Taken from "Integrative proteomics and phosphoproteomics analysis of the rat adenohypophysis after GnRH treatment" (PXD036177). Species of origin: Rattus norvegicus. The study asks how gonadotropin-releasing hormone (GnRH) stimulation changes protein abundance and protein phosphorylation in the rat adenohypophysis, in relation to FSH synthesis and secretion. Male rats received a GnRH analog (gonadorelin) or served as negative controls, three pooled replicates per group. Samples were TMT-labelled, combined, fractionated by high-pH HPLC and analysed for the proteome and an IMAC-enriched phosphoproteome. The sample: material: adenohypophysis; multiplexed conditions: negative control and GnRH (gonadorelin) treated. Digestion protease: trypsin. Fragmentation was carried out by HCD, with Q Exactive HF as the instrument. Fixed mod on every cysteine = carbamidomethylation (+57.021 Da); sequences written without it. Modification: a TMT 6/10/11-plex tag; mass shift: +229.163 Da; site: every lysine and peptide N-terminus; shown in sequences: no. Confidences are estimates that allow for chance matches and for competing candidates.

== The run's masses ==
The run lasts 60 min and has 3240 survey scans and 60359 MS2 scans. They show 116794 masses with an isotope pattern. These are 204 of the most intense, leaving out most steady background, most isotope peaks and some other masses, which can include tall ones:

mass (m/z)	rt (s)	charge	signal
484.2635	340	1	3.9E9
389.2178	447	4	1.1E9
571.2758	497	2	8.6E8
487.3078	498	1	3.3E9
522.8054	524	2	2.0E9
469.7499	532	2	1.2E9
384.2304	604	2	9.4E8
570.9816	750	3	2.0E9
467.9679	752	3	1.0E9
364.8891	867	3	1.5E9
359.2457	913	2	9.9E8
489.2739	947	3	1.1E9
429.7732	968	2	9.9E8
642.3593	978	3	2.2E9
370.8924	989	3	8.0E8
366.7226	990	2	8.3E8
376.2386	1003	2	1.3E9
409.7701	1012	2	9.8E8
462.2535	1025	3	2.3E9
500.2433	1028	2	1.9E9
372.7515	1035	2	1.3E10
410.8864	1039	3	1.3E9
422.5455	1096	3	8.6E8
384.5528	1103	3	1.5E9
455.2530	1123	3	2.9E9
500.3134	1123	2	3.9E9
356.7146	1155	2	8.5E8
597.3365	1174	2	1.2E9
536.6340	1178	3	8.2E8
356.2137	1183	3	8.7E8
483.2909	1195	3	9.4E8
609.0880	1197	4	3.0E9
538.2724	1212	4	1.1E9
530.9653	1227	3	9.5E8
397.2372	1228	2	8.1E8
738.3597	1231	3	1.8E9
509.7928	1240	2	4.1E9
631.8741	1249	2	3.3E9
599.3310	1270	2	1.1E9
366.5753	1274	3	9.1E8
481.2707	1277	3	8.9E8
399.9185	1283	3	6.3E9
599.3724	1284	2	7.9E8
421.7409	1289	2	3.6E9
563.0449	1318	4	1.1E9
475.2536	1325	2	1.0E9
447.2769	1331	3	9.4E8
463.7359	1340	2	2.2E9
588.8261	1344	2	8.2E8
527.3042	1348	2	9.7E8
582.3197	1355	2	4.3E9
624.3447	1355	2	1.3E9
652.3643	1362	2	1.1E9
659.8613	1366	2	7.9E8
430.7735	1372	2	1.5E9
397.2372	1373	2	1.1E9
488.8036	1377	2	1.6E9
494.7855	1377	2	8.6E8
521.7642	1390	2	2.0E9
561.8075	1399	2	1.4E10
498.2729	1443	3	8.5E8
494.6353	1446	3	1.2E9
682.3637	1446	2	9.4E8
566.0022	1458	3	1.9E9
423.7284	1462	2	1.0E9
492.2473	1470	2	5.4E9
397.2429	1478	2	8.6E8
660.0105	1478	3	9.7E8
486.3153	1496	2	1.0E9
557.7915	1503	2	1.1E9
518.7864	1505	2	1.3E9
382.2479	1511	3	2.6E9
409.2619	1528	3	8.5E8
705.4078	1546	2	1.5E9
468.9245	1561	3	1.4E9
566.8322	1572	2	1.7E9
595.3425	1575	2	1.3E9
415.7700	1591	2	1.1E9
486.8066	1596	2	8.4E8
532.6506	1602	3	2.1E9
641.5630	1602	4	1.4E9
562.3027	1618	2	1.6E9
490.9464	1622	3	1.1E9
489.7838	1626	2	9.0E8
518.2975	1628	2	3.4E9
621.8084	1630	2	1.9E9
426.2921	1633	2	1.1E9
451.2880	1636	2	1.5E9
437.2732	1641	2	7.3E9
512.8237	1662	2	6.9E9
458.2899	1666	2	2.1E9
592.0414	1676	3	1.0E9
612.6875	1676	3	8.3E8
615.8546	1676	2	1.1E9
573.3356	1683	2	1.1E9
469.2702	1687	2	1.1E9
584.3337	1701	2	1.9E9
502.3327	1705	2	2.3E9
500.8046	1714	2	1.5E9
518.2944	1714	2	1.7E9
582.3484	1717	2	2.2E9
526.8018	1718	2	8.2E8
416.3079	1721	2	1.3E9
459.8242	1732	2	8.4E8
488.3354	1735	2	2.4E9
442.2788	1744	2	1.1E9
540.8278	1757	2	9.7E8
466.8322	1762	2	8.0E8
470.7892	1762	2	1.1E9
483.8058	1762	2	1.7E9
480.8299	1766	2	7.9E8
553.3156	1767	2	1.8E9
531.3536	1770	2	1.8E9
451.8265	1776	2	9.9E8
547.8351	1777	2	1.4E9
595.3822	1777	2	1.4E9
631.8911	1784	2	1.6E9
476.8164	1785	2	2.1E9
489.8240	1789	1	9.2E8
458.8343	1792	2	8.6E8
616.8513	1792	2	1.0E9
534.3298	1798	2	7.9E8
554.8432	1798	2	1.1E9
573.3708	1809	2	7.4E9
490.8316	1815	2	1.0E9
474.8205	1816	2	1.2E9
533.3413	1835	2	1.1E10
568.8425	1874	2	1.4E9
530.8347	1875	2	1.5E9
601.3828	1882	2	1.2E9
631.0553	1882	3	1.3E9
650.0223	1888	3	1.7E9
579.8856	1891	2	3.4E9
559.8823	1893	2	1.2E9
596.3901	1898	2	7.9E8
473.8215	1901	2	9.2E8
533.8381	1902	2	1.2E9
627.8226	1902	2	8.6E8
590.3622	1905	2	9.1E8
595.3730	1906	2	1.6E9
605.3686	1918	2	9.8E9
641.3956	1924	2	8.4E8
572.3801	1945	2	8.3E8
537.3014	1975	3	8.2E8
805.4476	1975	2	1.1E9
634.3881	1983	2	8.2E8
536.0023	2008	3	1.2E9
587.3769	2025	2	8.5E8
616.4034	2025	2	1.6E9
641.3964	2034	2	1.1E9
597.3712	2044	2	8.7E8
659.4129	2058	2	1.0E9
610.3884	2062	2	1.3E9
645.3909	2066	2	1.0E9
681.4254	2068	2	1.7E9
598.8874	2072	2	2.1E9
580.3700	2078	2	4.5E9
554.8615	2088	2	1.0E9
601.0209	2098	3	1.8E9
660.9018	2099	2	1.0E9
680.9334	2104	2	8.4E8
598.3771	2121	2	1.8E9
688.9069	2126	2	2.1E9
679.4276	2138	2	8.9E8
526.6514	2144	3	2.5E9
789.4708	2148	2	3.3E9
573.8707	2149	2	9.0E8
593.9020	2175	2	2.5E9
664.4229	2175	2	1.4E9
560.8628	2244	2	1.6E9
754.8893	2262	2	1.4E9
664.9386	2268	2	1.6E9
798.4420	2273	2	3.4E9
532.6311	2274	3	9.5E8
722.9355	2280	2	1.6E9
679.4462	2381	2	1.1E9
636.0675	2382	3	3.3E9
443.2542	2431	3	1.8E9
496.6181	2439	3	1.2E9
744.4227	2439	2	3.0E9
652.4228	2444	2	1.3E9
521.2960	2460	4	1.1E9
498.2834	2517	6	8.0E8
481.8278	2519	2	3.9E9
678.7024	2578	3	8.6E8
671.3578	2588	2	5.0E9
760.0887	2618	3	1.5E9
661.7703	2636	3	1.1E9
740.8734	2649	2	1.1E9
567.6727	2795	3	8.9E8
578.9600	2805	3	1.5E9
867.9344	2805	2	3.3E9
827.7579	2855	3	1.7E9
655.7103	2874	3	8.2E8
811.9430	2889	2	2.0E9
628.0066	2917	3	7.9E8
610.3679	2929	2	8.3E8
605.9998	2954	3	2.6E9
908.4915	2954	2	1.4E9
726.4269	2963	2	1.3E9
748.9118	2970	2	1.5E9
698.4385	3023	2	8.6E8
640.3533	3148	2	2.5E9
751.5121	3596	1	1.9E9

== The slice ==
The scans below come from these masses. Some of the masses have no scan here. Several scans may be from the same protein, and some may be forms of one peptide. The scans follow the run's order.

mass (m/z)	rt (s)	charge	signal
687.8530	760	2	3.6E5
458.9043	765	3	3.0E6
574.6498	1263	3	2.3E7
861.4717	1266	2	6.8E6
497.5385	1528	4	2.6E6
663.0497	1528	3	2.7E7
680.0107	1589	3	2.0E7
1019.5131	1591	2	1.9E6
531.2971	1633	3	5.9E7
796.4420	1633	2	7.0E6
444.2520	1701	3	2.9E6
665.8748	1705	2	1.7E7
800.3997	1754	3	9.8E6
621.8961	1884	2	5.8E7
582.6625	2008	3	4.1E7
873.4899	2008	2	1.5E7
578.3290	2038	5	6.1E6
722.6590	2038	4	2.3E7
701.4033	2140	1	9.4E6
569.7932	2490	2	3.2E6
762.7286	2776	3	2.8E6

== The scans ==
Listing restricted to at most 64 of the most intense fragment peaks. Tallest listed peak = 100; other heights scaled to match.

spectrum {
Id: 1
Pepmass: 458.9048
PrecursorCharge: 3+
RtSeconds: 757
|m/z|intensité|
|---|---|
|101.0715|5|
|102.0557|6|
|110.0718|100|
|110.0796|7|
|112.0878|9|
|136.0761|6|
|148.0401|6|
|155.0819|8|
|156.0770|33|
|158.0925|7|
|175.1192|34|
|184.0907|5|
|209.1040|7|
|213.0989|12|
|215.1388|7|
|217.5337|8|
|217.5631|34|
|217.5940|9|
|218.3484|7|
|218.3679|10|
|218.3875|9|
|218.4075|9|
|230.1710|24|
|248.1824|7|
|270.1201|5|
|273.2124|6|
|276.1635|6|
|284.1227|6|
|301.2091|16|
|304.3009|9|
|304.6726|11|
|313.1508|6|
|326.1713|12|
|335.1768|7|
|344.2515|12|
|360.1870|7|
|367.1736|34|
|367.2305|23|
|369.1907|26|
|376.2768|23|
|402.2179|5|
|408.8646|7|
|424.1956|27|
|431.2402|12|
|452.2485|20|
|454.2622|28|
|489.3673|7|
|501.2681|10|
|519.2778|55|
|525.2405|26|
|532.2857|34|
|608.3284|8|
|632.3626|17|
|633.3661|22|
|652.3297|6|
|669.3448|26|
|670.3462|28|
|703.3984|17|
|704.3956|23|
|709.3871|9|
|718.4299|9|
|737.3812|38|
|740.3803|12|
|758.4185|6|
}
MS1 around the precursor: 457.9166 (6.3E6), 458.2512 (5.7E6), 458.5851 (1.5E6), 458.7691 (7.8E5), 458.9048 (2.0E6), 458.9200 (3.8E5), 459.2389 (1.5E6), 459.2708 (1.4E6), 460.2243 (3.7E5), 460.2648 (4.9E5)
Marked peaks: 110.0718 Imm-H; 737.3812 b5; 367.1736 y4; 156.0770 y1; 454.2622 b2; 424.1956 y5; 525.2405 y6; 369.1907 b5++; 230.1710 tag ion; 367.2305 b1; 213.0989 y2; 304.6726 b4++; 709.3871 a5; 360.1870 b5-H2O++; 284.1227 int(PGE); 102.0557 Imm-E; 276.1635 b3++; 313.1508 int(TGPG); 270.1201 y3; 184.0907 y4++
Candidates, best first:
1. HSPGEITGPGGH	99%
Source protein: Microtubule-associated protein 1A (Map1a, P34926)

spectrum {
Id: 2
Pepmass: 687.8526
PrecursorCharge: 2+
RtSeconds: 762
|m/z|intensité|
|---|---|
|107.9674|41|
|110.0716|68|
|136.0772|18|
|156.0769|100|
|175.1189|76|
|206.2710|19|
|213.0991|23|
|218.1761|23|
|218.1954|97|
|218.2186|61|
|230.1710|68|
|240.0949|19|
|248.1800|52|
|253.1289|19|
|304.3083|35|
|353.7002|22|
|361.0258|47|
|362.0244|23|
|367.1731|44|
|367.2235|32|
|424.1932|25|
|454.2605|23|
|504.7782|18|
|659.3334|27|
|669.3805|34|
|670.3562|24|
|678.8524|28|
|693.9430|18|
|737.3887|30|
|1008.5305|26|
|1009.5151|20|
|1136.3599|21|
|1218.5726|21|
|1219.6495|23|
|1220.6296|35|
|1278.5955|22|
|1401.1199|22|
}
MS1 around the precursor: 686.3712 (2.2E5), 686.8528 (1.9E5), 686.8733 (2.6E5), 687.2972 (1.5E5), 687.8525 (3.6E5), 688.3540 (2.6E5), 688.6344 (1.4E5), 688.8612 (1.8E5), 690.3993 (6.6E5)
The same neutral mass as scan 1, at another charge and at about the same time. The peaks in common include scan 1's b1, b2, b5, y1, y2, y4 and y5.
Marked peaks: 156.0769 y1; 110.0716 Imm-H; 230.1710 tag ion; 367.1731 y4; 367.2235 b1; 737.3887 b5; 678.8524 precursor-H2O++; 1008.5305 b8; 424.1932 y5; 1219.6495 b11; 213.0991 y2; 454.2605 b2; 504.7782 b8++
Candidates, best first:
1. HSPGEITGPGGH	99%
Source protein: Microtubule-associated protein 1A (Map1a, P34926)

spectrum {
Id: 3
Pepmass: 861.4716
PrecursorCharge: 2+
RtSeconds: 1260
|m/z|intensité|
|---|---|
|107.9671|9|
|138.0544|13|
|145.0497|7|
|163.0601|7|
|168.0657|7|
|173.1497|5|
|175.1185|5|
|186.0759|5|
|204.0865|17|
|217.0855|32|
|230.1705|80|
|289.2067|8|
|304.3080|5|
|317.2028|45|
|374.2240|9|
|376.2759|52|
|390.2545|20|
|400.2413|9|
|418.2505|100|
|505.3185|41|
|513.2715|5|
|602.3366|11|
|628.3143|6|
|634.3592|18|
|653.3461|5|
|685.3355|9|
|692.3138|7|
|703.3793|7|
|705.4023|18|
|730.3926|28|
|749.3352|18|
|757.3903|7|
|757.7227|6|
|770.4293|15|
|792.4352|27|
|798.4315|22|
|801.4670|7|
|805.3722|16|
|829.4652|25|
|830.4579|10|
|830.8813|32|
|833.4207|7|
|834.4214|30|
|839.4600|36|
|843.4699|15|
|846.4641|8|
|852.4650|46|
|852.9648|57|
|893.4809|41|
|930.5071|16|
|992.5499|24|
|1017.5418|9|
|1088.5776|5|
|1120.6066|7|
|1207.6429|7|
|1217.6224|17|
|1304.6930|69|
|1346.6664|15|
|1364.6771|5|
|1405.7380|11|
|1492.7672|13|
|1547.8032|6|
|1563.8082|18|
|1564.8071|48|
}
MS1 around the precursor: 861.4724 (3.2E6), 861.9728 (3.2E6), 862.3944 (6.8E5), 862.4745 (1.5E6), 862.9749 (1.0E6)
Marked peaks: 418.2505 b2; 230.1705 tag ion; 1304.6930 y10; 852.9648 precursor-NH3++; 376.2759 y1; 852.4650 precursor-H2O++; 317.2028 b1; 893.4809 y6; 505.3185 y2; 730.3926 b5; 792.4352 y5; 829.4652 b6; 992.5499 y7; 390.2545 a2; 705.4023 y4; 634.3592 y3; 1217.6224 b10; 930.5071 b7; 1346.6664 b11; 602.3366 b4; 1405.7380 y11; 400.2413 b2-H2O; 1017.5418 b8; 289.2067 a1; 1207.6429 y9; 703.3793 y11++; 801.4670 a6; 1120.6066 y8; 1088.5776 b9; 513.2715 int(PSQVT)
Candidates, best first:
1. STPSQVTSAEEK	99%
Source protein: Microtubule-associated protein 1A (Map1a, P34926)

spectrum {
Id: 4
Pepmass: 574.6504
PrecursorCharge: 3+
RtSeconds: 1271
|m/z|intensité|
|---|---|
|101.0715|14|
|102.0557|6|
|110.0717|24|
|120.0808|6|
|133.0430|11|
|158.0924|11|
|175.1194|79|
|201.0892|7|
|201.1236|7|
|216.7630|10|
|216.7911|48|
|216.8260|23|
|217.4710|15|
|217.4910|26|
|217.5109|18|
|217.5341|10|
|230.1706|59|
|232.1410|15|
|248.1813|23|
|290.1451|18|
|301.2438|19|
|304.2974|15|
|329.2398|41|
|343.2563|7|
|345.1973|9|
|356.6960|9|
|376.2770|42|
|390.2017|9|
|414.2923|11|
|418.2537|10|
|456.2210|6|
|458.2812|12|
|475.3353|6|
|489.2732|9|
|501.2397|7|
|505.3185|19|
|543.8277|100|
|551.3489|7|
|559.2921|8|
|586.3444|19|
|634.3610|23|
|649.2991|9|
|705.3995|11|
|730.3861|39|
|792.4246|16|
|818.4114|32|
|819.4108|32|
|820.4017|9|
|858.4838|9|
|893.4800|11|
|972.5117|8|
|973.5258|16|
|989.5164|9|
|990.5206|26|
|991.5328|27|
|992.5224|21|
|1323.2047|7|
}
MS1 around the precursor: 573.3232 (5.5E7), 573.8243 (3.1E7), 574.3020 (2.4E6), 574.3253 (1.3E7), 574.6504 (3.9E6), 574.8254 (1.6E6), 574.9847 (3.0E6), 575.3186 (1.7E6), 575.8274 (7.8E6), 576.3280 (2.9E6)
Same neutral mass as scan 3, at another charge and at about the same time. Recurring here: scan 3's b2, b5, y1, y2, y3, y4, y5 and y6.
Marked peaks: 230.1706 tag ion; 376.2770 y1; 730.3861 b5; 634.3610 y3; 505.3185 y2; 792.4246 y5; 101.0715 Imm-Q; 705.3995 y4; 893.4800 y6; 418.2537 b2; 102.0557 Imm-E
Candidates, best first:
1. STPSQVTSAEEK	99%
Source protein: Microtubule-associated protein 1A (Map1a, P34926)

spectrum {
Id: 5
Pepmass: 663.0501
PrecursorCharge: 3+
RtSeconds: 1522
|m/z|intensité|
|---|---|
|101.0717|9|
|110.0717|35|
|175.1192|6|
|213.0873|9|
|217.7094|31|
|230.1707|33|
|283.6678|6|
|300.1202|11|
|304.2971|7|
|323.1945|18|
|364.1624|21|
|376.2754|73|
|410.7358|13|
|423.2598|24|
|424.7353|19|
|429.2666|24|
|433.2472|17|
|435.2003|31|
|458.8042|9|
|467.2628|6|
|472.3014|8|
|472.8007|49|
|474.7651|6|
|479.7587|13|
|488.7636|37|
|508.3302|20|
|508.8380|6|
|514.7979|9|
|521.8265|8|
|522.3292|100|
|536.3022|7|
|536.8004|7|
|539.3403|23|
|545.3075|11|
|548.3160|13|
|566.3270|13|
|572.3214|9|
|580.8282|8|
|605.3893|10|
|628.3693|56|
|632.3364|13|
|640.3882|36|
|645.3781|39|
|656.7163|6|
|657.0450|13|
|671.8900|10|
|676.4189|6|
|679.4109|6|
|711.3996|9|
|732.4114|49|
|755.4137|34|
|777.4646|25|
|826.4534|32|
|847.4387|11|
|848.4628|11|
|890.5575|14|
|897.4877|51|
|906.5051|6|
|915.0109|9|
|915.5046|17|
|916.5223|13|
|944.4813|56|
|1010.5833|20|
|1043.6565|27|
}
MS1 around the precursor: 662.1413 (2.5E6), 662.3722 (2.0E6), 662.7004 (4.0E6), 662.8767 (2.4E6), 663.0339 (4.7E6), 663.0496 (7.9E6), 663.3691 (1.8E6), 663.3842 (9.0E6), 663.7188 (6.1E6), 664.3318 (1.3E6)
Marked peaks: 522.3292 b5++; 376.2754 y1; 628.3693 b7++; 944.4813 y7; 472.8007 b4++; 732.4114 y5; 645.3781 y4; 230.1707 tag ion; 1043.6565 b5; 423.2598 b3++; 323.1945 y4++; 548.3160 y3; 657.0450 precursor-H2O+++; 300.1202 int(PDS); 847.4387 y6; 671.8900 b8++; 213.0873 int(PD); 711.3996 b9-H2O++
Candidates, best first:
1. EKEVVPDSPGDK	99%
Source protein: Microtubule-associated protein 1A (Map1a, P34926)

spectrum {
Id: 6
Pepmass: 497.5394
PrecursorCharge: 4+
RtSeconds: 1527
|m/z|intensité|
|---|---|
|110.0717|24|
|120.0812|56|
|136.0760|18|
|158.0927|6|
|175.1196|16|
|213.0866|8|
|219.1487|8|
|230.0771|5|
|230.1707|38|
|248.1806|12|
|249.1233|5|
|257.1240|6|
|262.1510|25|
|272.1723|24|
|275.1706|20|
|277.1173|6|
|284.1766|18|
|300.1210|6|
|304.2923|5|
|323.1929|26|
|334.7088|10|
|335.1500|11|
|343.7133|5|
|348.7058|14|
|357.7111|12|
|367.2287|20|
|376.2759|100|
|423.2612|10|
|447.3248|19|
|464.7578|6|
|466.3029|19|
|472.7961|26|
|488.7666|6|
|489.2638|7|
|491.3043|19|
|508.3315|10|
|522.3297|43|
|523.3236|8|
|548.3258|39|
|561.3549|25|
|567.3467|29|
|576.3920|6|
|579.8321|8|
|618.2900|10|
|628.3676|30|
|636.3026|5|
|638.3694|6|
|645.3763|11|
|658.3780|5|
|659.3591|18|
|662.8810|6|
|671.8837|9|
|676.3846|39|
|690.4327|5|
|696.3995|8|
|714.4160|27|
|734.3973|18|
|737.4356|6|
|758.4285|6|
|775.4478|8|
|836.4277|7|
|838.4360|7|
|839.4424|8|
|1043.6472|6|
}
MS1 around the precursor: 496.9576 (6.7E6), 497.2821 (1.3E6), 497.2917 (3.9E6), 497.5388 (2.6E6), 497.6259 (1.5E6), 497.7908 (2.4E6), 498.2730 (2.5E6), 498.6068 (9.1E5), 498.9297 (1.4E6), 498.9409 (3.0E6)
Same neutral mass as scan 5, in a different charge state and at about the same time. The peaks in common include that scan's b5, b5++, b7++, b8++, y1, y3, y4 and y4++.
Marked peaks: 376.2759 y1; 522.3297 b5++; 548.3258 y3; 230.1707 tag ion; 628.3676 b7++; 472.7961 b4++; 323.1929 y4++; 491.3043 y2; 645.3763 y4; 423.2612 b3++; 671.8837 b8++; 300.1210 int(PDS); 662.8810 b8-H2O++; 1043.6472 b5
Candidates, best first:
1. EKEVVPDSPGDK	99%
Source protein: Microtubule-associated protein 1A (Map1a, P34926)
Looks chimeric with: HVTFVDNAK (3+), giving 561.3549 y3; 567.3467 b3; 676.3846 y4; 714.4160 b4; 775.4478 y5

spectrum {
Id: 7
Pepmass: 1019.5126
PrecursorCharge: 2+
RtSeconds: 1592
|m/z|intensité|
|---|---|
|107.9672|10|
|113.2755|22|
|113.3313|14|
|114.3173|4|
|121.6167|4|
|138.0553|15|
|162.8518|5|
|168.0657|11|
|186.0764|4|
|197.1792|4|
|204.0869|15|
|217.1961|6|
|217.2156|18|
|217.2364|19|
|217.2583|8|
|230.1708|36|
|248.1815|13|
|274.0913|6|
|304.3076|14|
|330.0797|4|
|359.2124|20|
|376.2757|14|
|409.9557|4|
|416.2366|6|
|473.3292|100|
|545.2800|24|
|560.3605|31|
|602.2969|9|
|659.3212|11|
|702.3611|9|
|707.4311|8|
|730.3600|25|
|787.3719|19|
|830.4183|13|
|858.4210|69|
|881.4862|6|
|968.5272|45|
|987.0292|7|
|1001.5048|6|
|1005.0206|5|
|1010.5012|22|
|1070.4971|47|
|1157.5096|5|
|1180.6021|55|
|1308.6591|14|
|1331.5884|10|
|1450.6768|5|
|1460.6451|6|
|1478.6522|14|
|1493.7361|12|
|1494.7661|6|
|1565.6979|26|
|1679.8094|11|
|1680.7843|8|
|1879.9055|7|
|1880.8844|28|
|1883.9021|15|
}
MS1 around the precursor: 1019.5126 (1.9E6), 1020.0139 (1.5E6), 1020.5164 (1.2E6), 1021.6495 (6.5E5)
Marked peaks: 473.3292 y2; 858.4210 b8; 1180.6021 y9; 1070.4971 b10; 968.5272 y7; 230.1708 tag ion; 560.3605 y3; 1565.6979 b15; 730.3600 b6; 545.2800 b3; 1010.5012 precursor-H2O++; 359.2124 b1; 787.3719 b7; 1308.6591 y11; 376.2757 y1; 1478.6522 b14; 830.4183 a8; 1493.7361 y14; 1679.8094 y16; 659.3212 b5; 1331.5884 b13; 702.3611 a6; 602.2969 b4; 707.4311 y4; 416.2366 b2; 881.4862 y6; 1460.6451 b14-H2O; 1157.5096 b11
Candidates, best first:
1. EGEGGAGAPDSSSFSPK	99%
Source protein: Microtubule-associated protein 1A (Map1a, P34926)

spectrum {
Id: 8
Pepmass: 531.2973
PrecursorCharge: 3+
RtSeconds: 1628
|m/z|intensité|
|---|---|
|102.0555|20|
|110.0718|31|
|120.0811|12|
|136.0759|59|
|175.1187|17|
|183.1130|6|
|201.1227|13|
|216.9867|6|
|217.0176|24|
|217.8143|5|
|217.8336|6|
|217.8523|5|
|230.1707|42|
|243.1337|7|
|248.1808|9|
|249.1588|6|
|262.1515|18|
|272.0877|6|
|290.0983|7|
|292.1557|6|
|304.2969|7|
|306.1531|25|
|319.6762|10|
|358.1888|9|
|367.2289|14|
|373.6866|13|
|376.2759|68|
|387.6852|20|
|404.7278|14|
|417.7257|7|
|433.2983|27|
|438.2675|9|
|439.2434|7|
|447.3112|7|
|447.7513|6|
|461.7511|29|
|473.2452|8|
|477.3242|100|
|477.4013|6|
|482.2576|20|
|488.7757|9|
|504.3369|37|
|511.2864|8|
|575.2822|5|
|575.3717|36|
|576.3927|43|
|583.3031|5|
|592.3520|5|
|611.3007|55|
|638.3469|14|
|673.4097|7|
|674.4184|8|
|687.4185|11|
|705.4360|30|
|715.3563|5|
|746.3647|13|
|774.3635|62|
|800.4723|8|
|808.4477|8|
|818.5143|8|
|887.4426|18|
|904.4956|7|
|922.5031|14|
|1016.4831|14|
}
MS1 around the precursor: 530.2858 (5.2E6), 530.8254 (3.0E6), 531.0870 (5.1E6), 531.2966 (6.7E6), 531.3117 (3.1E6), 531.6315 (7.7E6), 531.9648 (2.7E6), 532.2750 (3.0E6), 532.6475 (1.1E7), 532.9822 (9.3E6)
Marked peaks: 477.3242 y2; 376.2759 y1; 774.3635 b4; 136.0759 Imm-Y; 611.3007 b3; 576.3927 y3; 230.1707 tag ion; 110.0718 Imm-H; 705.4360 y4; 306.1531 b3++; 102.0555 Imm-E; 482.2576 b2; 387.6852 b4++; 887.4426 b5; 367.2289 b1; 1016.4831 b6; 201.1227 int(VT); 746.3647 a4; 687.4185 y4-H2O; 818.5143 y5; 243.1337 int(LE); 183.1130 int(VT-H2O); 583.3031 a3
Candidates, best first:
1. HDEYLEVTK	99%
Source protein: Microtubule-associated protein 1A (Map1a, P34926)

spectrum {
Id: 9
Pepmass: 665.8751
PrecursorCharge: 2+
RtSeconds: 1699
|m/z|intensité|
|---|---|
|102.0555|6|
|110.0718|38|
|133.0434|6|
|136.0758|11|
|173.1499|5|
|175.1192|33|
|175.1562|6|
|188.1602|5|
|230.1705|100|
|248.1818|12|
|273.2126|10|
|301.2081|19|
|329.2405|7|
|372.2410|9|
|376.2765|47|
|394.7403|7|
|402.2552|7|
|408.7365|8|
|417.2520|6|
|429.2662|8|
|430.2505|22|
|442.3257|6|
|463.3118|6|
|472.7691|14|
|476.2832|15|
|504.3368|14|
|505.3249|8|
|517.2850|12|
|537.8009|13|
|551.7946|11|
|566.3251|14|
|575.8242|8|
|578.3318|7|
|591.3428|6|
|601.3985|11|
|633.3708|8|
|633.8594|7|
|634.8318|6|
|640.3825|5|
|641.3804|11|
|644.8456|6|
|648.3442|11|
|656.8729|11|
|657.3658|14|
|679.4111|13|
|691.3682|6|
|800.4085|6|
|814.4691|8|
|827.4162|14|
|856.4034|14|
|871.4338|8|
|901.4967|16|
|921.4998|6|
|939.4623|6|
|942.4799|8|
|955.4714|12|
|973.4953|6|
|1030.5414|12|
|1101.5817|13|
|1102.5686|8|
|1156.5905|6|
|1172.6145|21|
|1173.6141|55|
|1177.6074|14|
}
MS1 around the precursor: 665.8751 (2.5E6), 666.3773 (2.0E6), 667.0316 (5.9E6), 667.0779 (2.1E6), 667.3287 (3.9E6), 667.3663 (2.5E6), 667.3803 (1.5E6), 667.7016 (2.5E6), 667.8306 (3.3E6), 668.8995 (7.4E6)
Marked peaks: 230.1705 tag ion; 376.2765 y1; 430.2505 b2; 301.2081 b1; 901.4967 y5; 504.3368 y2; 827.4162 b5; 657.3658 precursor-NH3++; 955.4714 b6; 1030.5414 y6; 517.2850 b3; 136.0758 Imm-Y; 656.8729 precursor-H2O++; 273.2126 a1; 814.4691 y4; 402.2552 a2; 102.0555 Imm-E
Candidates, best first:
1. AESFYQK	95%
Source protein: Microtubule-associated protein 1A (Map1a, P34926)

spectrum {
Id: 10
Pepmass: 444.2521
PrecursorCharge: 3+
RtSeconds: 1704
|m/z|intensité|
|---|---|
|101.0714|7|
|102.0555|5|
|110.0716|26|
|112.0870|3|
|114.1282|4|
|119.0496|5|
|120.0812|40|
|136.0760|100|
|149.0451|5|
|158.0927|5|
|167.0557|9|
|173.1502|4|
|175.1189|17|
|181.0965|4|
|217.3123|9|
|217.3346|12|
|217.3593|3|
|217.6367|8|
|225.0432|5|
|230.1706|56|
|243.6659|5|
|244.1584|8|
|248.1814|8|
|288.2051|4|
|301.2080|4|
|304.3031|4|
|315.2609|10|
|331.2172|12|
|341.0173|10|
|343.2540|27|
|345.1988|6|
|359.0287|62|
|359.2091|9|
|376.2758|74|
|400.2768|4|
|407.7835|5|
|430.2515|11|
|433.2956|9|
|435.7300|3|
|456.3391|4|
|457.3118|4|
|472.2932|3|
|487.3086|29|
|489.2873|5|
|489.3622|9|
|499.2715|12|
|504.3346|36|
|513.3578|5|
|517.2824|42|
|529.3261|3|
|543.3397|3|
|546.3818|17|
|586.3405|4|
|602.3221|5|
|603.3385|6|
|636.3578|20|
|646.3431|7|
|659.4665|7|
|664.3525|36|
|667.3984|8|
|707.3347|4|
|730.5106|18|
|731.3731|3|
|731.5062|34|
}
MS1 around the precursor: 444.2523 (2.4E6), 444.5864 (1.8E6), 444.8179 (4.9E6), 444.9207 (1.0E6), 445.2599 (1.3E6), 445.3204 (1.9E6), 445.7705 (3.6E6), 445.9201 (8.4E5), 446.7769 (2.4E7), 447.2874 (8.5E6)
Same neutral mass as scan 9, in a different charge state and at about the same time. The peaks in common include scan 9's b1, b2, b3, y1 and y2.
Marked peaks: 136.0760 Imm-Y; 376.2758 y1; 230.1706 tag ion; 517.2824 b3; 120.0812 Imm-F; 504.3346 y2; 664.3525 b4; 487.3086 y2-NH3; 636.3578 a4; 499.2715 b3-H2O; 430.2515 b2; 244.1584 y2-NH3++; 667.3984 y3; 646.3431 b4-H2O; 101.0714 Imm-Q; 102.0555 Imm-E; 489.2873 a3; 301.2080 b1
Candidates, best first:
1. AESFYQK	99%
Source protein: Microtubule-associated protein 1A (Map1a, P34926)

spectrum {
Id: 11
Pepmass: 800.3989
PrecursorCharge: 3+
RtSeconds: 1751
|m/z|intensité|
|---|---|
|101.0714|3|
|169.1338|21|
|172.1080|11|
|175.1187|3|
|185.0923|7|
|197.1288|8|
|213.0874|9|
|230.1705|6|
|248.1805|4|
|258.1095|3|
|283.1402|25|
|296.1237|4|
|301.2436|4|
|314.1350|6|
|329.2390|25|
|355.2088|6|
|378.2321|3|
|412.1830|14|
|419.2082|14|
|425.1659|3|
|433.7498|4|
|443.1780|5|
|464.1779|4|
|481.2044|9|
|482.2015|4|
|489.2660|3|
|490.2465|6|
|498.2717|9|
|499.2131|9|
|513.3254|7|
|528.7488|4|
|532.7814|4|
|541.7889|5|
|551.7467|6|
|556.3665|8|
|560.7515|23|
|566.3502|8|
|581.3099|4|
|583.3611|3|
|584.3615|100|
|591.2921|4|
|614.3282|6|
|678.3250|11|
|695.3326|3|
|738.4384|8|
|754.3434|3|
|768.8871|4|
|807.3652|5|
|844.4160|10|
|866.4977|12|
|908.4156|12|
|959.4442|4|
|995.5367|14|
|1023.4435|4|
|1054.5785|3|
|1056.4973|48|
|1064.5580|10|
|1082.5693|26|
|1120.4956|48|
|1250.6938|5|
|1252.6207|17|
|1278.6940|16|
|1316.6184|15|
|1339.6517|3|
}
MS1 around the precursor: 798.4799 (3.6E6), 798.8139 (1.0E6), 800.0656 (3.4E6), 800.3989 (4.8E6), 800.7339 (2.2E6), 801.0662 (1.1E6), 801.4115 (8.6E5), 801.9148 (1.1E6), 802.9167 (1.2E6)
Marked peaks: 584.3615 b4; 1056.4973 y10-CH4SO; 1120.4956 y10; 1082.5693 b9; 283.1402 int(PGQ); 329.2390 b1; 560.7515 y10++; 169.1338 int(PV-CO); 1252.6207 y12-CH4SO; 1278.6940 b11; 1316.6184 y12; 419.2082 y3; 412.1830 int(PGQE); 995.5367 b8; 908.4156 y8; 866.4977 b7; 678.3250 y6; 1064.5580 b9-H2O; 844.4160 y8-CH4SO; 213.0874 int(PD); 499.2131 int(PGQES); 738.4384 b6; 566.3502 b4-H2O; 556.3665 a4; 197.1288 int(PV); 513.3254 b3; 185.0923 int(PS); 551.7467 y10-H2O++; 355.2088 y3-CH4SO; 490.2465 y4; 614.3282 y6-CH4SO; 230.1705 tag ion; 314.1350 int(ESP); 807.3652 y7; 1250.6938 a11; 443.1780 int(PDTE); 1023.4435 y9; 301.2436 a1; 296.1237 int(ESP-H2O); 959.4442 y9-CH4SO; 528.7488 y10-CH4SO++; 591.2921 y5; 175.1187 y1; 1339.6517 y13-CH4SO; 101.0714 Imm-Q; 258.1095 int(QE); 1054.5785 a9
Candidates, best first:
1. VPSAPGQESPVPDTESTAPM[Oxidation]R at M+1	85%
2. VPSAPGQESPVPDTESTAP[Oxidation]MR at M+1	10%
Same sequence; the site is what is uncertain.
Source protein: Microtubule-associated protein 1A (Map1a, P34926)

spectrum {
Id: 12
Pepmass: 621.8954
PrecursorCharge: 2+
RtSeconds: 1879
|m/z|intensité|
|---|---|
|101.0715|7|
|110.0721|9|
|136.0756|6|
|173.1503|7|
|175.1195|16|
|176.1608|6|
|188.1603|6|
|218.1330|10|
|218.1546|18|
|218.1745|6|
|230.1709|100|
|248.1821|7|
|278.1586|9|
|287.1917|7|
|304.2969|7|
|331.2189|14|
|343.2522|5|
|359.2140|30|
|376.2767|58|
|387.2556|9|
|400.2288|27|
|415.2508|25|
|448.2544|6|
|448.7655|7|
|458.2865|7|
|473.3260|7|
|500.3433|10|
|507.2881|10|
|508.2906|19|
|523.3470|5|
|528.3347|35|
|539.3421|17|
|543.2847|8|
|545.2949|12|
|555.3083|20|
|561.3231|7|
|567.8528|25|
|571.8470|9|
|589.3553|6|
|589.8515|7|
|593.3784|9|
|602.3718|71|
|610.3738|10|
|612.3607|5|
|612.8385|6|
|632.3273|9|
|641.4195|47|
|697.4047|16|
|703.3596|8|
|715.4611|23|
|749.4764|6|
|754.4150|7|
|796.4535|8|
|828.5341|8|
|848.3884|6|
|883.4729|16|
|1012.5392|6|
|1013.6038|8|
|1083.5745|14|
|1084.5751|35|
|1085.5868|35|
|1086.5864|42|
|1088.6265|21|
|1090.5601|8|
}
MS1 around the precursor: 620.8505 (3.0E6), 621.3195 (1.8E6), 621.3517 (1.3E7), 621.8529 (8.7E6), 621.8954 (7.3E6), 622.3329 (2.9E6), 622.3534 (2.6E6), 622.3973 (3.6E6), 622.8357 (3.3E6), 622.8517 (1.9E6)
Marked peaks: 230.1709 tag ion; 602.3718 y3; 376.2767 y1; 641.4195 b4; 528.3347 b3; 415.2508 b2; 715.4611 y4; 500.3433 a3; 387.2556 a2; 828.5341 y5; 101.0715 Imm-Q; 287.1917 b1
Candidates, best first:
1. GQILPEK	60%
Source protein: Microtubule-associated protein 1A (Map1a, P34926), if the peptide is right

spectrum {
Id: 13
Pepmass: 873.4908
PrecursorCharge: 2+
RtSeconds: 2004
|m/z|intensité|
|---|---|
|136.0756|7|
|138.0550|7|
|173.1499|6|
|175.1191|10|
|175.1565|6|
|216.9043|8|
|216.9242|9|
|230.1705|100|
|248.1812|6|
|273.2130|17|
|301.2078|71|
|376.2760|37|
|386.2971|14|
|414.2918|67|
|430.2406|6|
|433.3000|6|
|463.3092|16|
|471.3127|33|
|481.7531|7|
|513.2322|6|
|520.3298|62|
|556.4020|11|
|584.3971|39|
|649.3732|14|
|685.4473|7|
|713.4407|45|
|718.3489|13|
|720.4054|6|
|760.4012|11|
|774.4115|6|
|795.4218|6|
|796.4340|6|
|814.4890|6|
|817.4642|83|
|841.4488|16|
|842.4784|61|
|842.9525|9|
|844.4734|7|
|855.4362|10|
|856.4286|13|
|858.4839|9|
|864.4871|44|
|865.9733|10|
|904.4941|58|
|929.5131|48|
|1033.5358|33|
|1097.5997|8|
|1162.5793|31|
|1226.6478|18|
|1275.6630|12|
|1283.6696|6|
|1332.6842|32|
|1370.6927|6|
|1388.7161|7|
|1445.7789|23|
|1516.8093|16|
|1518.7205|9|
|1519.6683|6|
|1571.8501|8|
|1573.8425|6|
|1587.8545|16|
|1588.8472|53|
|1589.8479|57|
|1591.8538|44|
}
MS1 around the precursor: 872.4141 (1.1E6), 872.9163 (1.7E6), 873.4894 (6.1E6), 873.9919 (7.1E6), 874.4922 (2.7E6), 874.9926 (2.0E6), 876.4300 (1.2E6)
Marked peaks: 230.1705 tag ion; 817.4642 y6; 301.2078 b1; 414.2918 b2; 520.3298 y3; 842.4784 b6; 904.4941 y7; 929.5131 b7; 713.4407 b5; 864.4871 precursor-H2O++; 584.3971 b4; 376.2760 y1; 471.3127 b3; 1033.5358 y8; 1332.6842 y11; 1162.5793 y9; 1445.7789 y12; 1226.6478 b10; 273.2130 a1; 463.3092 y2; 649.3732 y4; 386.2971 a2; 1275.6630 y10; 556.4020 a4; 1097.5997 b9; 685.4473 a5; 720.4054 y5; 1370.6927 b12; 814.4890 a6; 1283.6696 b11
Candidates, best first:
1. ALGLEESPAEGSK	99%
Source protein: Microtubule-associated protein 1A (Map1a, P34926)

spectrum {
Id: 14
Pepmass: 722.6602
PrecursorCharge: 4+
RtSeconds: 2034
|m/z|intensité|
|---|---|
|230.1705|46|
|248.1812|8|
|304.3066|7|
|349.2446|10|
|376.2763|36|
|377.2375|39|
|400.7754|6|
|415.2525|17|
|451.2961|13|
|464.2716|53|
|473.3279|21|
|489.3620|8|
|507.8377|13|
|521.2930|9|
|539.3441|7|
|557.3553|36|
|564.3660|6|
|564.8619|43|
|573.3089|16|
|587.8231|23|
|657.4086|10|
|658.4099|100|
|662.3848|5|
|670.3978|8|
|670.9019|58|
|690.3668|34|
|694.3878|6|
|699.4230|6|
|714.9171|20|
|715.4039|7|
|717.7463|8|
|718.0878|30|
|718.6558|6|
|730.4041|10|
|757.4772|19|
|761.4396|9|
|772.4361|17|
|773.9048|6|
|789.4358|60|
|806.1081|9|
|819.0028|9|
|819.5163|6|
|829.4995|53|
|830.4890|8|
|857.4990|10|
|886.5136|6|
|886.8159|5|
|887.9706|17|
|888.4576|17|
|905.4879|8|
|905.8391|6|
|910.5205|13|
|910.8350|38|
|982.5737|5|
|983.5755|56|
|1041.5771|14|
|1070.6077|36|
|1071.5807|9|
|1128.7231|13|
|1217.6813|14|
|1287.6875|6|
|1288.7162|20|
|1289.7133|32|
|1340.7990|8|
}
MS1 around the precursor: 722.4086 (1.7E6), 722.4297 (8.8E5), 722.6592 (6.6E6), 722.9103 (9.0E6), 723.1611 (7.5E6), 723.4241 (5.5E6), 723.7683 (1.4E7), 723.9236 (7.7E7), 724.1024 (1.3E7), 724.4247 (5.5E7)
Marked peaks: 230.1705 tag ion; 376.2763 y1; 557.3553 y6++; 587.8231 b6++; 473.3279 y2; 887.9706 b12++; 772.4361 y15+++; 573.3089 b3; 857.4990 y12++; 730.4041 b14+++; 699.4230 y4; 773.9048 b10++
Candidates, best first:
1. DLDEKDTAAELDKGPEPK	90%
Source protein: Microtubule-associated protein 1A (Map1a, P34926)

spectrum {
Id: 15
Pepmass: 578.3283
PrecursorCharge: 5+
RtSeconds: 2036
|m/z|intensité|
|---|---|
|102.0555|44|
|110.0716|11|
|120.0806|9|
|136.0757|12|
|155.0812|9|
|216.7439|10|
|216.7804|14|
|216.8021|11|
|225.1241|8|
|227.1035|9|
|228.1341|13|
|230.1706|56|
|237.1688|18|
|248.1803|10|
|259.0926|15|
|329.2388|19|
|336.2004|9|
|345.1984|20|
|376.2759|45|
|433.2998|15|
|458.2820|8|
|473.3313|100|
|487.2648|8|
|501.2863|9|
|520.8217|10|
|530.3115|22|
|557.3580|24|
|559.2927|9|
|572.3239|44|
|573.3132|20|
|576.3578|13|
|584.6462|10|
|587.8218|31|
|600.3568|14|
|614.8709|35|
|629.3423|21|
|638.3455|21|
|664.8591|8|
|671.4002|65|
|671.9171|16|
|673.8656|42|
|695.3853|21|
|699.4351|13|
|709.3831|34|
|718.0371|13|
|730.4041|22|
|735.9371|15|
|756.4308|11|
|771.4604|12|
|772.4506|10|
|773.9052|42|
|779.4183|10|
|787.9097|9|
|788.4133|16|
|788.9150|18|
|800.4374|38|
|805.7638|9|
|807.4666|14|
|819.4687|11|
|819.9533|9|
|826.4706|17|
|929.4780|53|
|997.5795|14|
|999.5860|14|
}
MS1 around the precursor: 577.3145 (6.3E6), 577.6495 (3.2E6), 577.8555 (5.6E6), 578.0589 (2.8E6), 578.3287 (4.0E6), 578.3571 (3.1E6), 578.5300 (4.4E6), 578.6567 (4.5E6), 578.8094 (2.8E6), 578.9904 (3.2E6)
Same neutral mass as scan 14, at another charge and at about the same time. Recurring here: that scan's b6++, b10++, b14+++, y1, y2, y4, y6++ and y15+++.
Marked peaks: 473.3313 y2; 671.4002 y8++; 230.1706 tag ion; 376.2759 y1; 102.0555 Imm-E; 673.8656 b8++; 773.9052 b10++; 614.8709 y7++; 709.3831 b9++; 587.8218 b6++; 557.3580 y6++; 530.3115 b5++; 730.4041 b14+++; 629.3423 b7-H2O++; 638.3455 b7++; 345.1984 b1; 573.3132 b3; 237.1688 y2++; 735.9371 y9++; 699.4351 y4; 771.4604 y10++; 772.4506 y15+++; 155.0812 int(GP); 805.7638 b16+++; 227.1035 int(PE); 664.8591 b8-H2O++; 458.2820 b2
Candidates, best first:
1. DLDEKDTAAELDKGPEPK	99%
Source protein: Microtubule-associated protein 1A (Map1a, P34926)

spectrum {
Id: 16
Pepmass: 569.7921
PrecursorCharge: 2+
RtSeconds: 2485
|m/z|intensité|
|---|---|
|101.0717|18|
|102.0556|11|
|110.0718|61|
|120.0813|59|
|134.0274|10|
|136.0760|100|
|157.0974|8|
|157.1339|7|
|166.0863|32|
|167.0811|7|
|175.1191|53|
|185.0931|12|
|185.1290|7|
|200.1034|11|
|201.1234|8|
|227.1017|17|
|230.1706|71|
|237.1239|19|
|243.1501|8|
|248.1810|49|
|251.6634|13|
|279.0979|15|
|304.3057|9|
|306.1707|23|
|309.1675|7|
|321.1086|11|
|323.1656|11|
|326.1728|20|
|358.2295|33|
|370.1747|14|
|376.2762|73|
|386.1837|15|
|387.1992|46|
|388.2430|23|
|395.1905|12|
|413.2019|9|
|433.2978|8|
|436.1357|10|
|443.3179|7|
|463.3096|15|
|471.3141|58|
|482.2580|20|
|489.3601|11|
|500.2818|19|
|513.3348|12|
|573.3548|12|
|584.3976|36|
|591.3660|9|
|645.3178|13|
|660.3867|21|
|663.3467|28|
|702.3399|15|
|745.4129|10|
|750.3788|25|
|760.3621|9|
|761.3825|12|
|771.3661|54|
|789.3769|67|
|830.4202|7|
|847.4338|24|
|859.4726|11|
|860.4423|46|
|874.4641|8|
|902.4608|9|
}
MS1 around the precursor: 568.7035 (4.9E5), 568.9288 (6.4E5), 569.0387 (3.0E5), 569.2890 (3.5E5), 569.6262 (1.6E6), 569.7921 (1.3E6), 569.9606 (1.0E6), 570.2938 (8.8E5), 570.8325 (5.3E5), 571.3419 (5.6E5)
Marked peaks: 230.1706 tag ion; 789.3769 b6; 120.0813 Imm-F; 771.3661 b6-H2O; 166.0863 y1; 388.2430 b2; 237.1239 y2; 702.3399 b5; 645.3178 b4; 761.3825 a6; 902.4608 b7; 874.4641 a7
Candidates, best first:
1. SAPCGSLAF	99%
Source protein: Microtubule-associated protein 1A (Map1a, P34926)

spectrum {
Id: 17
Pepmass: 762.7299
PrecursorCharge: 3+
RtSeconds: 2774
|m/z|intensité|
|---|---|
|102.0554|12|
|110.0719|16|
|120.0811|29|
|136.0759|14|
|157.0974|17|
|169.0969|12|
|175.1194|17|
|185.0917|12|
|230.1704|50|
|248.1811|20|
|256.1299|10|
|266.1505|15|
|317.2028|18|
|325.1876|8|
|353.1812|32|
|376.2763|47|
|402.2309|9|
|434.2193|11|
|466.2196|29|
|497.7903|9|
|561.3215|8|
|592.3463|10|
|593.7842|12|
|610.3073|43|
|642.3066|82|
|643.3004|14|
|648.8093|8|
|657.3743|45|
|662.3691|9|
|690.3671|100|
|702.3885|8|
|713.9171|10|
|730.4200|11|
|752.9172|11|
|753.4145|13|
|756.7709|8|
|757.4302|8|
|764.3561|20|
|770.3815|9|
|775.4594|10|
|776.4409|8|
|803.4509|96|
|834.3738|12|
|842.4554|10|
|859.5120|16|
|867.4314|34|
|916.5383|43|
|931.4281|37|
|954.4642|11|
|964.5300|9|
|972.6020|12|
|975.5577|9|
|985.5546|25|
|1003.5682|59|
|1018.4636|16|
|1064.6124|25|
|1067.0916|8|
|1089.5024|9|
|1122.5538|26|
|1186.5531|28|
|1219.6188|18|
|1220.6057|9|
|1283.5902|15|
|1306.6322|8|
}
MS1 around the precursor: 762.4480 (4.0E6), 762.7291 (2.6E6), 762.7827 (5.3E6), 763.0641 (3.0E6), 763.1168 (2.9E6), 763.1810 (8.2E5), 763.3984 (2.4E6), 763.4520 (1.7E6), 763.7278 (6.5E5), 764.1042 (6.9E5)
Marked peaks: 690.3671 b4; 803.4509 b5; 642.3066 y12++; 1003.5682 b7; 230.1704 tag ion; 610.3073 y12-CH4SO++; 916.5383 b6; 931.4281 y8; 867.4314 y8-CH4SO; 353.1812 int(SPPA); 120.0811 Imm-F; 466.2196 y8++; 1186.5531 y11; 1122.5538 y11-CH4SO; 985.5546 b7-H2O; 317.2028 b1; 175.1194 y1; 157.0974 int(SP-CO); 1018.4636 y9; 266.1505 int(PPA); 593.7842 y11++; 834.3738 y7; 169.0969 int(PA); 185.0917 int(SP); 102.0554 Imm-E; 954.4642 y9-CH4SO; 434.2193 y8-CH4SO++; 775.4594 a5; 256.1299 int(PAS); 1089.5024 y10; 662.3691 a4; 770.3815 y7-CH4SO; 1306.6322 y13-CH4SO; 561.3215 b3
Candidates, best first:
1. SPFEIISPPASPPEM[Oxidation]TGQR	99%
Source protein: Microtubule-associated protein 1A (Map1a, P34926)

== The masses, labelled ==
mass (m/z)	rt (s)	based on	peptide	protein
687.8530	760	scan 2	HSPGEITGPGGH	Map1a
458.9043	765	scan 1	HSPGEITGPGGH	Map1a
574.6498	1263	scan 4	STPSQVTSAEEK	Map1a
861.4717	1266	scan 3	STPSQVTSAEEK	Map1a
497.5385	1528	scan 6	EKEVVPDSPGDK	Map1a
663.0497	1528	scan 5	EKEVVPDSPGDK	Map1a
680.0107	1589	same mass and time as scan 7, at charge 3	EGEGGAGAPDSSSFSPK	Map1a
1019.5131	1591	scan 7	EGEGGAGAPDSSSFSPK	Map1a
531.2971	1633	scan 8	HDEYLEVTK	Map1a
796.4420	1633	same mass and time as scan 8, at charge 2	HDEYLEVTK	Map1a
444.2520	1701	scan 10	AESFYQK	Map1a
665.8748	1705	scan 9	AESFYQK	Map1a
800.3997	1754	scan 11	VPSAPGQESPVPDTESTAPM[Oxidation]R at M+1 (site uncertain)	Map1a
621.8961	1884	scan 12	GQILPEK (uncertain)	Map1a, if the peptide is right
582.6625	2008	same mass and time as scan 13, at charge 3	ALGLEESPAEGSK	Map1a
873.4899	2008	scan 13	ALGLEESPAEGSK	Map1a
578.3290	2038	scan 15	DLDEKDTAAELDKGPEPK	Map1a
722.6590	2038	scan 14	DLDEKDTAAELDKGPEPK	Map1a
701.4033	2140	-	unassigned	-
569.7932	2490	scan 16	SAPCGSLAF	Map1a
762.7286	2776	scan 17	SPFEIISPPASPPEM[Oxidation]TGQR	Map1a

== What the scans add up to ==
- Scans 1, 2, 3, 4, 5, 6, 7, 8, 9, 10, 11, 13, 14, 15, 16 and 17: 11 peptides of Microtubule-associated protein 1A (Map1a, P34926). These scans cover residues 591-602, 675-681, 1279-1290, 1382-1399, 1588-1600, 1757-1796, 1883-1899, 2157-2165, 2183-2191 and 2620-2631 of its 2774 residues. Scan 12 may belong here too.